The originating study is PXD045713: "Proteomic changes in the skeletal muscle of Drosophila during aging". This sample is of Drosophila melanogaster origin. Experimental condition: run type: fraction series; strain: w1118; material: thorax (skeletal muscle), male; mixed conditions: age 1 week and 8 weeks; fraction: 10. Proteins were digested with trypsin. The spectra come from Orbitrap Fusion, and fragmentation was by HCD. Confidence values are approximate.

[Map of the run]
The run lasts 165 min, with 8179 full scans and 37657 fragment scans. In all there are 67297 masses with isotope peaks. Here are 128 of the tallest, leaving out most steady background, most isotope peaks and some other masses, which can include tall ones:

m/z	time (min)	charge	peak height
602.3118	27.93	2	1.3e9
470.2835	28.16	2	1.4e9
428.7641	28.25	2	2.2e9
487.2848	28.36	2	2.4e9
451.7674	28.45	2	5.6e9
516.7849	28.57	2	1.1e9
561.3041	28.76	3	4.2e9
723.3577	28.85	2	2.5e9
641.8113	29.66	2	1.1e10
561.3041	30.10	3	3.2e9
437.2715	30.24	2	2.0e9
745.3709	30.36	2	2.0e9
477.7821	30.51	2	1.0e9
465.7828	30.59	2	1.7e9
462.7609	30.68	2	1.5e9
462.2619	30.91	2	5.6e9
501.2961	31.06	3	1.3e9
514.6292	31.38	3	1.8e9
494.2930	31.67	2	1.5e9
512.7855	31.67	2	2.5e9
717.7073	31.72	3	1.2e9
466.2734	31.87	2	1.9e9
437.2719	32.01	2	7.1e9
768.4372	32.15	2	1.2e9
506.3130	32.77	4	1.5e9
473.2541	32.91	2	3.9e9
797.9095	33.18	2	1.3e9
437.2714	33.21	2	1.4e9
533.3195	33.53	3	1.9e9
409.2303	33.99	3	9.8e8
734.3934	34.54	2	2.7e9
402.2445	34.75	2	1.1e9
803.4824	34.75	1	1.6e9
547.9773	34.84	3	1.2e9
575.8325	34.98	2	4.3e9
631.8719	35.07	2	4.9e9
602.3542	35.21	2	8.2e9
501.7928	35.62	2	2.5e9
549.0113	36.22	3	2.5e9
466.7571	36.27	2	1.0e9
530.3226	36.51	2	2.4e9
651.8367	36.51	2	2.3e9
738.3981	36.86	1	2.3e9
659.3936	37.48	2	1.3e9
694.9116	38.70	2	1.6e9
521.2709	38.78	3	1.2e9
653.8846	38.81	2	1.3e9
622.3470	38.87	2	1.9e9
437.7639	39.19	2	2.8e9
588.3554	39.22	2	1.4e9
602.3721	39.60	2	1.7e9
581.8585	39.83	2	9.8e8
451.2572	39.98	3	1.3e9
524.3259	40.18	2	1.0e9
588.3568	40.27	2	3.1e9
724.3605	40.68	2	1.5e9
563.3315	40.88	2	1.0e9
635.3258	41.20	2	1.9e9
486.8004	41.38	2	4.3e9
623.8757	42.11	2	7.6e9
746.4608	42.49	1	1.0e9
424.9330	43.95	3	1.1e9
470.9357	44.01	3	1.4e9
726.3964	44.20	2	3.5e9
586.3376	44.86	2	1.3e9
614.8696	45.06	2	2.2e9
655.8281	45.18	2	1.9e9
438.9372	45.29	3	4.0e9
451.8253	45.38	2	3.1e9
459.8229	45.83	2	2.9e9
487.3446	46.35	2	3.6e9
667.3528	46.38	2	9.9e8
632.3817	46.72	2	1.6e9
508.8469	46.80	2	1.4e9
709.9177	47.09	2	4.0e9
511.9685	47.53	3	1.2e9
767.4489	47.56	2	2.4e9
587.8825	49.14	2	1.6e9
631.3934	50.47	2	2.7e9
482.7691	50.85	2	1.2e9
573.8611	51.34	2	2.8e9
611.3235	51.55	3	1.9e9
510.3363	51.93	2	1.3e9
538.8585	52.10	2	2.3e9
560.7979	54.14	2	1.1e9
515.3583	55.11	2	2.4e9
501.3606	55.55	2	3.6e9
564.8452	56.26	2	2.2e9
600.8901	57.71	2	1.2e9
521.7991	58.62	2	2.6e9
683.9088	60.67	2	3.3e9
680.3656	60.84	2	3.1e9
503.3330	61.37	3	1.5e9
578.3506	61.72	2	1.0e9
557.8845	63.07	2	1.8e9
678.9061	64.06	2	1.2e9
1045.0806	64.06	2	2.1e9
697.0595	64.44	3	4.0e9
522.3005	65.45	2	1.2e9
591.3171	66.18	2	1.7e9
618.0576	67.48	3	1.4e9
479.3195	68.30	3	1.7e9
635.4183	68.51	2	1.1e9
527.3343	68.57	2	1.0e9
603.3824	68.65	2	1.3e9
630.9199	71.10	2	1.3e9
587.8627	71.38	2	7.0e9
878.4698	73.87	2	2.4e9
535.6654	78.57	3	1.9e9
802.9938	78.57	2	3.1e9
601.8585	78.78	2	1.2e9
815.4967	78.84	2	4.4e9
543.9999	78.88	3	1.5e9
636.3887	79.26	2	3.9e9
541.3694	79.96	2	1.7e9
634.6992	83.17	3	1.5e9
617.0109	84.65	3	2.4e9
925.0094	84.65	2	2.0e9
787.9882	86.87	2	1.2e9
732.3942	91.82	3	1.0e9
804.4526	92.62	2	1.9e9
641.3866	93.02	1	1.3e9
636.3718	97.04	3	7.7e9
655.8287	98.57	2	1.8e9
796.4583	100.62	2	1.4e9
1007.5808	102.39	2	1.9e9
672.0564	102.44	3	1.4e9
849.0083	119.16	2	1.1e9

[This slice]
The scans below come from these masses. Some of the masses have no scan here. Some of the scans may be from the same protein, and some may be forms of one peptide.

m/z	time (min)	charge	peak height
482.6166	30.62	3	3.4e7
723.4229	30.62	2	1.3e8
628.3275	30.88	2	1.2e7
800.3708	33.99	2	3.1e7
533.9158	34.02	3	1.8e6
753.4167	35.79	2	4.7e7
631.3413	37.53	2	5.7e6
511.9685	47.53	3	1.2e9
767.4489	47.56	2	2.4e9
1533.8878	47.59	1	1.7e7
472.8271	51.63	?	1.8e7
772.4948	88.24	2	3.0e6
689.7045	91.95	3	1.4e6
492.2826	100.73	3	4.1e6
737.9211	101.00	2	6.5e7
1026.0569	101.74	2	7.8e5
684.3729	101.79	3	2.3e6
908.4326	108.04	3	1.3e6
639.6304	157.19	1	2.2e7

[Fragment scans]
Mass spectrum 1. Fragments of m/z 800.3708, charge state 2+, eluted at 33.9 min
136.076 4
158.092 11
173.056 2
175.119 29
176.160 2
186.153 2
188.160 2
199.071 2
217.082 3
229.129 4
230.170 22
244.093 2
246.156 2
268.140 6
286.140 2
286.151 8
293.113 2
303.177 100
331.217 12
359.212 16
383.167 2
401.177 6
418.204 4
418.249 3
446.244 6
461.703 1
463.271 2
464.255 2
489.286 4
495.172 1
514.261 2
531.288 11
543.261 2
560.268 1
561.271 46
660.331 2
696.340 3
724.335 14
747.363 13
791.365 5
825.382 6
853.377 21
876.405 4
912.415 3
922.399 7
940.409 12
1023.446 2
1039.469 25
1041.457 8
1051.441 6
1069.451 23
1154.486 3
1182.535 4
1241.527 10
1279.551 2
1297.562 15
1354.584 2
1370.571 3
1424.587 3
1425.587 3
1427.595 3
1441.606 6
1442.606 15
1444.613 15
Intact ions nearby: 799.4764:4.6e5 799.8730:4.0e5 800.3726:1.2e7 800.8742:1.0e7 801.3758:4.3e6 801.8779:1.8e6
Candidate peptides:
#1 (tmt)-ESDYESEIDGAR: 0.99
What each peak is:
136.076 imm(Y)
158.092 y1-NH3
173.056 internal DG
175.119 y1
199.071 internal ES-H2O
217.082 internal ES
229.129 y2-NH3
230.170 tag ion
244.093 internal DGA
246.156 y2
286.140 internal IDG
286.151 y3-NH3
293.113 internal YE
303.177 y3
331.217 a1
359.212 b1
401.177 y4-NH3
418.204 y4
418.249 a2
446.244 b2
495.172 internal SDYE
514.261 y5-NH3
531.288 y5
543.261 b3-H2O
561.271 b3
660.331 y6
696.340 a4
724.335 b4
747.363 y7
791.365 parent-H2O^2
825.382 a5
853.377 b5
876.405 y8
912.415 a6
922.399 b6-H2O
940.409 b6
1039.469 y9
1041.457 a7
1051.441 b7-H2O
1069.451 b7
1154.486 y10
1182.535 b8
1241.527 y11
1279.551 b9-H2O
1297.562 b9
1354.584 b10

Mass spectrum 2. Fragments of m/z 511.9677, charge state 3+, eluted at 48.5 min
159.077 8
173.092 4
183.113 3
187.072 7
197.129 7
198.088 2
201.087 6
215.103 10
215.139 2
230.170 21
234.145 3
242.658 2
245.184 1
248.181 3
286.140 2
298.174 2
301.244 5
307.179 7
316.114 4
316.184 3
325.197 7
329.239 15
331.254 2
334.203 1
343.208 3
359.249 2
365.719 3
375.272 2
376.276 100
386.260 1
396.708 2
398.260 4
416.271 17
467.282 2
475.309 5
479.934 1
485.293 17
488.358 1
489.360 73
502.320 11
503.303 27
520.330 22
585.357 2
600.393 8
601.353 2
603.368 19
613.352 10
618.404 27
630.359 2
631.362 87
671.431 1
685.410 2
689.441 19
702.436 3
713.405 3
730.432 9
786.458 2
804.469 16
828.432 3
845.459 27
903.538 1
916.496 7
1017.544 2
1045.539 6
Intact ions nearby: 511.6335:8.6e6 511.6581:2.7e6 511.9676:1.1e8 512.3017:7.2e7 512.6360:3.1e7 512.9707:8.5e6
Candidate peptides:
#1 (tmt)-VSSQVDAEIK(tmt): 0.99
What each peak is:
159.077 internal DA-CO
173.092 internal AE-CO
187.072 internal DA
201.087 internal AE
215.103 internal VD
230.170 tag ion
245.184 y2^2
286.140 internal VDA
301.244 a1
316.114 internal DAE
329.239 b1
359.249 y1-NH3
376.276 y1
398.260 b2-H2O
416.271 b2
475.309 a3
485.293 b3-H2O
489.360 y2
503.303 b3
600.393 y3-H2O
603.368 a4
613.352 b4-H2O
618.404 y3
631.362 b4
671.431 y4-H2O
689.441 y4
702.436 a5
713.405 b5-NH3
730.432 b5
786.458 y5-H2O
804.469 y5
828.432 b6-NH3
845.459 b6
903.538 y6
916.496 b7
1017.544 a8
1045.539 b8

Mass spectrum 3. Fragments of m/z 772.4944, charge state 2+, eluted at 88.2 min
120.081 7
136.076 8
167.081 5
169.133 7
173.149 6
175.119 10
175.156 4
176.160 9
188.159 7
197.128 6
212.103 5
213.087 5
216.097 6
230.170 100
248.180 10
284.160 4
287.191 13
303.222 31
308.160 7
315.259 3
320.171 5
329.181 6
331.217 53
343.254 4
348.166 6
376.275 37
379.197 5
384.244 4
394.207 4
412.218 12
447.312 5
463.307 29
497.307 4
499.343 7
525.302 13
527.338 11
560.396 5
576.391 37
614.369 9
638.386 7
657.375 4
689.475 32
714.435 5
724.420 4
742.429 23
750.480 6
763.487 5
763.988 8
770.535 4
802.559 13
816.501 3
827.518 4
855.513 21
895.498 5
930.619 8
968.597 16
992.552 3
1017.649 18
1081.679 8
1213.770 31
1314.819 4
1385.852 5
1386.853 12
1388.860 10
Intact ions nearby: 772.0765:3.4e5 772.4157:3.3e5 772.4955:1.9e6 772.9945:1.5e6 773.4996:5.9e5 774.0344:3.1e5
Candidate peptides:
#1 (tmt)-TPVSQIILSK(tmt): 0.99
What each peak is:
169.133 internal PV-CO
197.128 internal PV
216.097 internal SQ
230.170 tag ion
284.160 internal PVS
303.222 a1
329.181 internal SQI
331.217 b1
376.275 y1
412.218 internal PVSQ
463.307 y2
499.343 a3
525.302 internal PVSQI
527.338 b3
576.391 y3
614.369 b4
638.386 internal PVSQII
689.475 y4
714.435 a5
724.420 b5-H2O
742.429 b5
763.487 parent-H2O^2
763.988 parent-H2O^2 M+1
802.559 y5
827.518 a6
855.513 b6
930.619 y6
968.597 b7
1017.649 y7
1081.679 b8
1213.770 y9

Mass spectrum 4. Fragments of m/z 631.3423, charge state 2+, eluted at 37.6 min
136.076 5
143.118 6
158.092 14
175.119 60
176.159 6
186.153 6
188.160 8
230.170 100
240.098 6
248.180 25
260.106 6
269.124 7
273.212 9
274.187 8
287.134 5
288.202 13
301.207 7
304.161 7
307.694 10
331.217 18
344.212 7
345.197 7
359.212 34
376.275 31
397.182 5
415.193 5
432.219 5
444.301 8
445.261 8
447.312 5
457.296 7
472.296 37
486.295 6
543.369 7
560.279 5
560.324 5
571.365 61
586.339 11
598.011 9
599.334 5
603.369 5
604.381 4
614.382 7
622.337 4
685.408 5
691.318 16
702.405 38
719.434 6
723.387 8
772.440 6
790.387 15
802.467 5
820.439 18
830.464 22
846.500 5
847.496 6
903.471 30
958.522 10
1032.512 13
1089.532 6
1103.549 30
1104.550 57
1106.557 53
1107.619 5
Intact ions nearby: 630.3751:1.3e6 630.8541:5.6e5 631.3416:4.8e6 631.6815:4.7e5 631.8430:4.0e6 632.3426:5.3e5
Candidate peptides:
#1 (tmt)-ELVMQQER: 0.99
What each peak is:
158.092 y1-NH3
175.119 y1
230.170 tag ion
260.106 internal MQ
287.134 y2-NH3
304.161 y2
331.217 a1
359.212 b1
415.193 y3-NH3
432.219 y3
444.301 a2
472.296 b2
543.369 a3
560.279 y4
571.365 b3
622.337 parent-H2O^2
691.318 y5
702.405 b4
790.387 y6
802.467 a5
830.464 b5
903.471 y7
958.522 b6

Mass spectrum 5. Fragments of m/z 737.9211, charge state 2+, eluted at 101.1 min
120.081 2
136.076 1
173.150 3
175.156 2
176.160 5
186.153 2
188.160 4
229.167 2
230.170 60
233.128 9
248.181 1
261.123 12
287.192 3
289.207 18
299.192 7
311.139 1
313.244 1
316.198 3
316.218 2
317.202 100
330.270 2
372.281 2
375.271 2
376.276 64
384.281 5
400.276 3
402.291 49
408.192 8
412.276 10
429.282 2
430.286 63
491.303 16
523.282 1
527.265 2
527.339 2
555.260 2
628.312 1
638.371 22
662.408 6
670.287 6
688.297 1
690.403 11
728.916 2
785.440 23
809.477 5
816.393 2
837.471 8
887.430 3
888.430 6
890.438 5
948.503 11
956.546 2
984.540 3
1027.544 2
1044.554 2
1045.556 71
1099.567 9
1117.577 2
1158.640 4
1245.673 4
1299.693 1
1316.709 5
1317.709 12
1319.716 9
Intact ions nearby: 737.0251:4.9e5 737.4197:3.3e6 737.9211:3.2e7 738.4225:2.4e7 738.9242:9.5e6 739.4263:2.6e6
Candidate peptides:
#1 (tmt)-SIPYFFDK(tmt): 0.99
What each peak is:
120.081 imm(F)
136.076 imm(Y)
230.170 tag ion
233.128 internal PY-CO
261.123 internal PY
289.207 a1
311.139 internal YF
317.202 b1
376.276 y1
402.291 a2
408.192 internal PYF
412.276 b2-H2O
430.286 b2
491.303 y2
523.282 y6^2
527.339 b3
555.260 internal PYFF
638.371 y3
662.408 a4
670.287 internal PYFFD
690.403 b4
728.916 parent-H2O^2
785.440 y4
809.477 a5
837.471 b5
948.503 y5
956.546 a6
984.540 b6
1027.544 y6-H2O
1045.556 y6
1099.567 b7
1158.640 y7

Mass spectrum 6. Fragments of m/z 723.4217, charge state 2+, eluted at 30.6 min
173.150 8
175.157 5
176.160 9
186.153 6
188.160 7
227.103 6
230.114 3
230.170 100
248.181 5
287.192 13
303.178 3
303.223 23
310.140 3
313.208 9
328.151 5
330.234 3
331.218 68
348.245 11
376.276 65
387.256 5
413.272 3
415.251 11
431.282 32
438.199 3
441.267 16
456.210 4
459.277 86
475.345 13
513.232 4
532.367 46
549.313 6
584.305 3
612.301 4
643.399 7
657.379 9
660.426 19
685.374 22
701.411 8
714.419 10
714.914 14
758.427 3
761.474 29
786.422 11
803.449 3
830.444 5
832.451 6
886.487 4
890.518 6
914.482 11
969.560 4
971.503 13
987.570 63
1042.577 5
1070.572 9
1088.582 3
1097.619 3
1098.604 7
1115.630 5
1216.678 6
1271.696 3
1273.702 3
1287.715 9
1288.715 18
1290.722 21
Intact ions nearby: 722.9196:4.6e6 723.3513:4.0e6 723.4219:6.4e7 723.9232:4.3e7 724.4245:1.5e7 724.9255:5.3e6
Candidate peptides:
#1 (tmt)-TQPETQGVK(tmt): 0.99
What each peak is:
227.103 internal PE
230.114 internal TQ
230.170 tag ion
303.223 a1
310.140 internal PET-H2O
328.151 internal PET
331.218 b1
376.276 y1
431.282 a2
441.267 b2-H2O
456.210 internal QPET
459.277 b2
475.345 y2
513.232 internal PETQG
532.367 y3
549.313 y8-H2O^2
612.301 internal PETQGV
643.399 y4-NH3
657.379 a4
660.426 y4
685.374 b4
714.419 parent-H2O^2
714.914 parent-NH3^2
758.427 a5
761.474 y5
786.422 b5
886.487 a6
890.518 y6
914.482 b6
969.560 y7-H2O
971.503 b7
987.570 y7
1042.577 a8
1070.572 b8
1097.619 y8-H2O
1098.604 y8-NH3
1115.630 y8

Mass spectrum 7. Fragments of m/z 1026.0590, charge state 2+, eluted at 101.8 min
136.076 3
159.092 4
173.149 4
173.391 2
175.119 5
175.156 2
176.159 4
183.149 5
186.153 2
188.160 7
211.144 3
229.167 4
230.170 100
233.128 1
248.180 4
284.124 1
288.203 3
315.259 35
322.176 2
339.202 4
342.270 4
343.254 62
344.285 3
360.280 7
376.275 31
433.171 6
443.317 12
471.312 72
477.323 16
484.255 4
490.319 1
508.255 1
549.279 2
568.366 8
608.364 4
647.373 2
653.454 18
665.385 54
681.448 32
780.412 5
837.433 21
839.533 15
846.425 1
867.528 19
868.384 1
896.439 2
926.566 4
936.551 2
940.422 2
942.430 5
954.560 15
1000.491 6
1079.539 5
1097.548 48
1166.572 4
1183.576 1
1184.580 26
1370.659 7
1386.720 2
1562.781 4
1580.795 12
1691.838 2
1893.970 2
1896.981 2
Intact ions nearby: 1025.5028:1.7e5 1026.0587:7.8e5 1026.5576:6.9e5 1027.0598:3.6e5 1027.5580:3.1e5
Candidate peptides:
#1 (tmt)-IQPLWSPYGDGMTK(tmt): 0.99
What each peak is:
136.076 imm(Y)
159.092 imm(W)
183.149 internal PL-CO
211.144 internal PL
230.170 tag ion
315.259 a1
339.202 internal QPL
343.254 b1
376.275 y1
433.171 internal PYGD
443.317 a2
471.312 b2
477.323 y2
484.255 internal PLWS
549.279 y8^2
568.366 b3
608.364 y3
647.373 y4-H2O
653.454 a4
665.385 y4
681.448 b4
780.412 y5
837.433 y6
839.533 a5
846.425 y13-NH3^2
867.528 b5
926.566 a6
936.551 b6-H2O
954.560 b6
1000.491 y7
1079.539 y8-H2O
1097.548 y8
1166.572 y9-H2O
1184.580 y9
1370.659 y10
1386.720 b10
1562.781 y12-H2O
1580.795 y12
1691.838 y13-NH3

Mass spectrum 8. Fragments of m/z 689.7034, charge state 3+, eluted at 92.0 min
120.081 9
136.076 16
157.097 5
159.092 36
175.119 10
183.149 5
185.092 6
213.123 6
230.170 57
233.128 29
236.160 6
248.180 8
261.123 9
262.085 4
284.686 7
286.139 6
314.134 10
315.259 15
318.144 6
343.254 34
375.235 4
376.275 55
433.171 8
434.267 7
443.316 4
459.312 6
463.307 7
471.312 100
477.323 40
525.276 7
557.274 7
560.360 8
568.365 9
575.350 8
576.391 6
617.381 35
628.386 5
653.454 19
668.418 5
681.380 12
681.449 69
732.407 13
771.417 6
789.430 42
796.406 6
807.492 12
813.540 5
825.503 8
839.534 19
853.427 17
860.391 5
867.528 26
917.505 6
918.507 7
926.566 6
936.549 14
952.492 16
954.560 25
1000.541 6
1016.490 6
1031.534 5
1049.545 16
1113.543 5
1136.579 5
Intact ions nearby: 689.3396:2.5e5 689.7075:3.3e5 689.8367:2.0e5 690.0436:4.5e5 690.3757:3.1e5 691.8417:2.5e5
Compared with scan 7, this peptide measures about 15.98 Da heavier. The peaks in common include that scan's b1, b2, b3, b4, b5, b6, y1 and y2. Shifted by that mass: that scan's y4 to 681.380, y5 to 796.406, y6 to 853.427, y7 to 1016.490, y8 to 1113.543.
Candidate peptides:
#1 (tmt)-IQPLWSPYGDGM(ox)TK(tmt): 0.99
What each peak is:
136.076 imm(Y)
157.097 internal SP-CO
159.092 imm(W)
185.092 internal SP
230.170 tag ion
233.128 internal PY-CO
261.123 internal PY
315.259 a1
318.144 internal PYG
343.254 b1
376.275 y1
433.171 internal PYGD
443.316 a2
459.312 y2-H2O
471.312 b2
477.323 y2
525.276 y8-CH4SO^2
557.274 y8^2
560.360 y3-CH4SO
568.365 b3
617.381 y4-CH4SO
653.454 a4
681.380 y4
681.449 b4
732.407 y5-CH4SO
789.430 y6-CH4SO
796.406 y5
839.534 a5
853.427 y6
867.528 b5
926.566 a6
936.549 b6-H2O
952.492 y7-CH4SO
954.560 b6
1016.490 y7
1049.545 y8-CH4SO
1113.543 y8
1136.579 y9-CH4SO

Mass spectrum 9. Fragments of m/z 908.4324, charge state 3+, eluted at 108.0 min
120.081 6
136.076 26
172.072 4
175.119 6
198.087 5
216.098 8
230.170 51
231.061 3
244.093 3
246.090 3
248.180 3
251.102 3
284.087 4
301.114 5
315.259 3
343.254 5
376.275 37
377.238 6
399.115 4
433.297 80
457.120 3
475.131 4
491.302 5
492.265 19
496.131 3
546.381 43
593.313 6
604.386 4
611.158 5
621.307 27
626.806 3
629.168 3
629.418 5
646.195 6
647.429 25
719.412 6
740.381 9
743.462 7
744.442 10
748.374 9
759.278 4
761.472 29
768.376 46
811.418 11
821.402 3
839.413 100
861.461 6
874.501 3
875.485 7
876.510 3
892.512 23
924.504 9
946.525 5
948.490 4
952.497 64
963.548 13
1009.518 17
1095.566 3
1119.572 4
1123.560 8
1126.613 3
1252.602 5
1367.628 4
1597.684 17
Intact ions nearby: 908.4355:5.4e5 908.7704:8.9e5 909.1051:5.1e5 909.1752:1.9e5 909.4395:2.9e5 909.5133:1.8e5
Candidate peptides:
#1 (tmt)-FDEFAIGNEDDDYAMNTLGK(tmt): 0.99
What each peak is:
120.081 imm(F)
136.076 imm(Y)
172.072 internal GN
198.087 internal NT-H2O
216.098 internal NT
230.170 tag ion
231.061 internal DD
244.093 internal NE
246.090 internal MN
301.114 internal GNE
376.275 y1
377.238 b1
433.297 y2
475.131 internal EDDD
492.265 b2
546.381 y3
593.313 a3
621.307 b3
629.418 y4-H2O
647.429 y4
740.381 a4
743.462 y5-H2O
744.442 y5-NH3
761.472 y5
768.376 b4
811.418 a5
821.402 b5-H2O
839.413 b5
874.501 y6-H2O
875.485 y6-NH3
892.512 y6
924.504 a6
946.525 y7-NH3
952.497 b6
963.548 y7
1009.518 b7
1095.566 a8
1123.560 b8
1126.613 y8
1252.602 b9
1367.628 b10
1597.684 b12

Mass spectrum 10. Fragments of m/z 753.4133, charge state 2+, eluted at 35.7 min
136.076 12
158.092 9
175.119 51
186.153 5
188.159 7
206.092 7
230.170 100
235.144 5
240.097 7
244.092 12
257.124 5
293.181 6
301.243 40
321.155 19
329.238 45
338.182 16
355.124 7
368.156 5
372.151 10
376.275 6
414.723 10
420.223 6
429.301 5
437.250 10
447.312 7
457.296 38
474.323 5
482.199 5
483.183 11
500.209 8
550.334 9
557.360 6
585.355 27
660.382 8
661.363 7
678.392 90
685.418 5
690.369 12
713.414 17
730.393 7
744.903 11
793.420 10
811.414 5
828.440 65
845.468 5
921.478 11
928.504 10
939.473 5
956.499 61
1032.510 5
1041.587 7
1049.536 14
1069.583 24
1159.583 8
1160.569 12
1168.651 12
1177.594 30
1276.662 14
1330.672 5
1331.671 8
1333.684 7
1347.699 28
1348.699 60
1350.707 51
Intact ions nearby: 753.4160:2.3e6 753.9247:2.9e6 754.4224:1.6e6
Candidate peptides:
#1 (tmt)-VQQQDQIVYR: 0.90
What each peak is:
136.076 imm(Y)
158.092 y1-NH3
175.119 y1
230.170 tag ion
244.092 internal QD
257.124 internal QQ
301.243 a1
321.155 y2-NH3
329.238 b1
338.182 y2
372.151 internal QQD
420.223 y3-NH3
429.301 a2
437.250 y3
457.296 b2
500.209 internal QQQD
550.334 y4
557.360 a3
585.355 b3
661.363 y5-NH3
678.392 y5
685.418 a4
713.414 b4
744.903 parent-NH3^2
793.420 y6
811.414 b5-NH3
828.440 b5
921.478 y7
928.504 a6
939.473 b6-NH3
956.499 b6
1032.510 y8-NH3
1041.587 a7
1049.536 y8
1069.583 b7
1159.583 y9-H2O
1160.569 y9-NH3
1168.651 b8
1177.594 y9

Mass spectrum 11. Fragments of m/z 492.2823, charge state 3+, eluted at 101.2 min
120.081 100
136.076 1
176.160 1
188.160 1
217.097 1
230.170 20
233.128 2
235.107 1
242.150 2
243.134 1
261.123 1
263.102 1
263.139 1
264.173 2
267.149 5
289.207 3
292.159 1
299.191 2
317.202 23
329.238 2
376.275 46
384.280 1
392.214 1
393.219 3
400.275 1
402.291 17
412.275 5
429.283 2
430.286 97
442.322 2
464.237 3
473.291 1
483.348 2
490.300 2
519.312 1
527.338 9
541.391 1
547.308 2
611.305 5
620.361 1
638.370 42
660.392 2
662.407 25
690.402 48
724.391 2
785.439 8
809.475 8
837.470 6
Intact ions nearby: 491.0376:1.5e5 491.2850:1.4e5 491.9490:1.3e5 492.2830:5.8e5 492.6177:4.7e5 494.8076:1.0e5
Same neutral mass as scan 5, in a different charge state and at about the same time. Shared peaks include scan 5's b1, b2, b3, b4, b5, y1, y3 and y4.
Candidate peptides:
#1 (tmt)-SIPYFFDK(tmt): 0.99
What each peak is:
120.081 imm(F)
136.076 imm(Y)
230.170 tag ion
233.128 internal PY-CO
235.107 internal FD-CO
261.123 internal PY
263.102 internal FD
289.207 a1
317.202 b1
376.275 y1
393.219 y4^2
402.291 a2
412.275 b2-H2O
430.286 b2
473.291 y2-H2O
527.338 b3
620.361 y3-H2O
638.370 y3
662.407 a4
690.402 b4
785.439 y4
809.475 a5
837.470 b5

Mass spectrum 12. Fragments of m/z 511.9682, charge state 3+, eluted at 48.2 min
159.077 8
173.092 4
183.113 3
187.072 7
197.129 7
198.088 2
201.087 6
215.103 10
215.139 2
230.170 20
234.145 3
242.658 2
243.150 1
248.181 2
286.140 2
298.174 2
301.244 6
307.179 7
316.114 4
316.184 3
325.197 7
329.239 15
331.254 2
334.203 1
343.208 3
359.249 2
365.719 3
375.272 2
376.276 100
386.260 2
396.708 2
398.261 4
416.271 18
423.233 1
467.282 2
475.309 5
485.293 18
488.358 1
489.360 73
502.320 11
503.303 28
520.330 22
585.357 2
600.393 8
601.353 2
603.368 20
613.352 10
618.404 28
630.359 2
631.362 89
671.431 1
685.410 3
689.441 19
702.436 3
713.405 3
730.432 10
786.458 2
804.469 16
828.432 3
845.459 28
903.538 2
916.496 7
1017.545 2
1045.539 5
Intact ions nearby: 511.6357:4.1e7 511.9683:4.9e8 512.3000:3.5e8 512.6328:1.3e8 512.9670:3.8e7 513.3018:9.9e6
The same precursor as scan 2 and at about the same time. Shared peaks include that scan's b7, b8, y1, y2, y3, y4, y5 and y6.
Candidate peptides:
#1 (tmt)-VSSQVDAEIK(tmt): 0.99
What each peak is:
159.077 internal DA-CO
173.092 internal AE-CO
187.072 internal DA
201.087 internal AE
215.103 internal VD
230.170 tag ion
286.140 internal VDA
301.244 a1
316.114 internal DAE
329.239 b1
359.249 y1-NH3
376.276 y1
398.261 b2-H2O
416.271 b2
475.309 a3
485.293 b3-H2O
489.360 y2
503.303 b3
600.393 y3-H2O
603.368 a4
613.352 b4-H2O
618.404 y3
631.362 b4
671.431 y4-H2O
689.441 y4
702.436 a5
713.405 b5-NH3
730.432 b5
786.458 y5-H2O
804.469 y5
828.432 b6-NH3
845.459 b6
903.538 y6
916.496 b7
1017.545 a8
1045.539 b8

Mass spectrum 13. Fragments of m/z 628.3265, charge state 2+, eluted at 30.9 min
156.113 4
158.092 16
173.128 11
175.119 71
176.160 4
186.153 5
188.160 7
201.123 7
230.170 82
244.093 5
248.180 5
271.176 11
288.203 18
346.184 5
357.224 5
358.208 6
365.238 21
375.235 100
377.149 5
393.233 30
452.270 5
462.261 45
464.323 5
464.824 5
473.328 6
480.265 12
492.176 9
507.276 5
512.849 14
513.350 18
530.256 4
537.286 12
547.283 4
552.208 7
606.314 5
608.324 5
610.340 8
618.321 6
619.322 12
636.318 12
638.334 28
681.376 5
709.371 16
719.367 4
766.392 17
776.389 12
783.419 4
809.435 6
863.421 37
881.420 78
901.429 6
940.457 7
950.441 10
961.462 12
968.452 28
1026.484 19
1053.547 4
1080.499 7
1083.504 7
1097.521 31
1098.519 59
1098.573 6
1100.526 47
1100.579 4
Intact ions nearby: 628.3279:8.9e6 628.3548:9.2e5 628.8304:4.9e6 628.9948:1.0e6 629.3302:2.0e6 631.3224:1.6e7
Candidate peptides:
#1 (tmt)-YSGTAGDSLR: 0.99
What each peak is:
158.092 y1-NH3
173.128 internal SL-CO
175.119 y1
201.123 internal SL
230.170 tag ion
244.093 internal AGD
271.176 y2-NH3
288.203 y2
357.224 y3-H2O
358.208 y3-NH3
365.238 a1
375.235 y3
393.233 b1
452.270 a2
480.265 b2
530.256 y5-NH3
537.286 b3
547.283 y5
610.340 a4
618.321 y6
619.322 parent-H2O^2
638.334 b4
681.376 a5
709.371 b5
719.367 y7
766.392 b6
776.389 y8
863.421 y9
881.420 b7
940.457 a8
950.441 b8-H2O
968.452 b8

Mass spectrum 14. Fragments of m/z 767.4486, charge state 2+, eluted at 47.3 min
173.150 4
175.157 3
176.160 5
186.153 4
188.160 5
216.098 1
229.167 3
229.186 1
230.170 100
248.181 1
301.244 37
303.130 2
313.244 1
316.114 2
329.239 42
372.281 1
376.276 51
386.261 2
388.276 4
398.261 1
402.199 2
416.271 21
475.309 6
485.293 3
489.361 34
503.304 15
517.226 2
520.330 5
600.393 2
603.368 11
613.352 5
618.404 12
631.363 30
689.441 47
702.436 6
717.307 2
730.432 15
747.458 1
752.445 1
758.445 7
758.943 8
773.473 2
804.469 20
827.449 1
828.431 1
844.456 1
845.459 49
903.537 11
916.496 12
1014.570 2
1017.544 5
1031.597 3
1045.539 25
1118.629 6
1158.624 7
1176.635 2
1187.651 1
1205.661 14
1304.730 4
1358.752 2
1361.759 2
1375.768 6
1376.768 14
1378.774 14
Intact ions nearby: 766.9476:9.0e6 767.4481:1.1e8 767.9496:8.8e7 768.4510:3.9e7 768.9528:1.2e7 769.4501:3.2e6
The same neutral mass as scan 12, in a different charge state. Shared peaks include scan 12's b7, b8, y1, y2, y3, y4, y5 and y6.
Candidate peptides:
#1 (tmt)-VSSQVDAEIK(tmt): 0.99
What each peak is:
216.098 internal SQ
230.170 tag ion
301.244 a1
303.130 internal SSQ
316.114 internal DAE
329.239 b1
376.276 y1
388.276 a2
398.261 b2-H2O
402.199 internal SSQV
416.271 b2
475.309 a3
485.293 b3-H2O
489.361 y2
503.304 b3
600.393 y3-H2O
603.368 a4
613.352 b4-H2O
618.404 y3
631.363 b4
689.441 y4
702.436 a5
730.432 b5
758.445 parent-H2O^2
758.943 parent-NH3^2
804.469 y5
827.449 b6-H2O
828.431 b6-NH3
845.459 b6
903.537 y6
916.496 b7
1014.570 y7-NH3
1017.544 a8
1031.597 y7
1045.539 b8
1118.629 y8
1158.624 b9
1187.651 y9-H2O
1205.661 y9

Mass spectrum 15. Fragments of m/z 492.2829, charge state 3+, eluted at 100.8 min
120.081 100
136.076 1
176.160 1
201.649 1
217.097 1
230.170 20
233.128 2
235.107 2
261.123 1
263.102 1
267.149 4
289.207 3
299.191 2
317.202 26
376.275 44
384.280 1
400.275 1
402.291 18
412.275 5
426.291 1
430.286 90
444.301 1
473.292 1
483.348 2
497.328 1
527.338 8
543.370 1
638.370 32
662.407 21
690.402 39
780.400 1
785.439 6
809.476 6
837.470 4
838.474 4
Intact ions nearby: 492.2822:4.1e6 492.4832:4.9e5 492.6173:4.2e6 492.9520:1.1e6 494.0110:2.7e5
The same neutral mass as scan 5, at another charge and at about the same time. Shared peaks include scan 5's b1, b2, b3, b4, b5, y1, y3 and y4.
Candidate peptides:
#1 (tmt)-SIPYFFDK(tmt): 0.99
What each peak is:
120.081 imm(F)
136.076 imm(Y)
230.170 tag ion
233.128 internal PY-CO
235.107 internal FD-CO
261.123 internal PY
263.102 internal FD
289.207 a1
317.202 b1
376.275 y1
402.291 a2
412.275 b2-H2O
430.286 b2
473.292 y2-H2O
527.338 b3
638.370 y3
662.407 a4
690.402 b4
785.439 y4
809.476 a5
837.470 b5
838.474 b5 M+1

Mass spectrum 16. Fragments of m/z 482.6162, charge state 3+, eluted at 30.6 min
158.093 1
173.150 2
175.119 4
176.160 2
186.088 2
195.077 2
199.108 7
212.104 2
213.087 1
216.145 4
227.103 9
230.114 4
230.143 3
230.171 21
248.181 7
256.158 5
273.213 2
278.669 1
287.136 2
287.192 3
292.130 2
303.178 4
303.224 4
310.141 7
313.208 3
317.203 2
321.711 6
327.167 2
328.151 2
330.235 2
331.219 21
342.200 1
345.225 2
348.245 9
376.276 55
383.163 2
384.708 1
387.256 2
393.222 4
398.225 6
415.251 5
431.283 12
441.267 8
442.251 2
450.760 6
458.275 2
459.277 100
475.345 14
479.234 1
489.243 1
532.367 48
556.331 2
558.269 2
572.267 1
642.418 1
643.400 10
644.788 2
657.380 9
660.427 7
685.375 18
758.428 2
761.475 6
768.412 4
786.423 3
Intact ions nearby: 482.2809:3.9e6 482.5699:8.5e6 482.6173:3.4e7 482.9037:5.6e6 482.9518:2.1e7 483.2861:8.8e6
Same neutral mass as scan 6, in a different charge state and at about the same time. Shared peaks include scan 6's b2, b4, b5, y1, y2, y3, y4 and y5.
Candidate peptides:
#1 (tmt)-TQPETQGVK(tmt): 0.99
What each peak is:
158.093 internal QG-CO
186.088 internal QG
199.108 internal PE-CO
212.104 internal TQ-H2O
227.103 internal PE
230.114 internal TQ
230.171 tag ion
287.136 internal TQG
303.224 a1
310.141 internal PET-H2O
328.151 internal PET
331.219 b1
376.276 y1
431.283 a2
441.267 b2-H2O
442.251 b2-NH3
459.277 b2
475.345 y2
532.367 y3
556.331 b3
642.418 y4-H2O
643.400 y4-NH3
657.380 a4
660.427 y4
685.375 b4
758.428 a5
761.475 y5
768.412 b5-H2O
786.423 b5

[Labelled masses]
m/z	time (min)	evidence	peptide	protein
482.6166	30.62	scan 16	(tmt)-TQPETQGVK(tmt)	zormin
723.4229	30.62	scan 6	(tmt)-TQPETQGVK(tmt)	zormin
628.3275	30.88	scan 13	(tmt)-YSGTAGDSLR	IP08170p (Q4V4U2)
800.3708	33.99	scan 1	(tmt)-ESDYESEIDGAR	zormin
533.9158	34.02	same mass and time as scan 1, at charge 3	(tmt)-ESDYESEIDGAR	zormin
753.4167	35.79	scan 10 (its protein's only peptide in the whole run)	(tmt)-VQQQDQIVYR	Crk (rests on one peptide)
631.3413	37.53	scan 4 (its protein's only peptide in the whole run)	(tmt)-ELVMQQER	SMC1 (rests on one peptide)
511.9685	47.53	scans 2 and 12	(tmt)-VSSQVDAEIK(tmt)	ATPsynD
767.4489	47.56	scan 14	(tmt)-VSSQVDAEIK(tmt)	ATPsynD
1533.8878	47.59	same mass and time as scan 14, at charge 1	(tmt)-VSSQVDAEIK(tmt)	ATPsynD
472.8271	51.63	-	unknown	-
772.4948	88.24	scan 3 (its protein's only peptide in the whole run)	(tmt)-TPVSQIILSK(tmt)	Slu7 (rests on one peptide)
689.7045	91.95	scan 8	(tmt)-IQPLWSPYGDGM(ox)TK(tmt)	zormin
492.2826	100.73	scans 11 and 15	(tmt)-SIPYFFDK(tmt)	eEF1gamma
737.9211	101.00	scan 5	(tmt)-SIPYFFDK(tmt)	eEF1gamma
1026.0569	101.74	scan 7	(tmt)-IQPLWSPYGDGMTK(tmt)	zormin
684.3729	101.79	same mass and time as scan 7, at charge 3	(tmt)-IQPLWSPYGDGMTK(tmt)	zormin
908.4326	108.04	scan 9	(tmt)-FDEFAIGNEDDDYAMNTLGK(tmt)	IP08170p (Q4V4U2)
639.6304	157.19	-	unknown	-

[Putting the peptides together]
- Scans 1, 6, 7, 8 and 16: 3 peptides of Zormin, isoform J (zormin, M9PBJ1). These scans cover residues 503-511 and 3206-3231 of its 3664 residues.
- Scans 9 and 13: 2 peptides of IP08170p (AAF46801, Q4V4U2). These scans cover residues 169-198 of its 288 residues.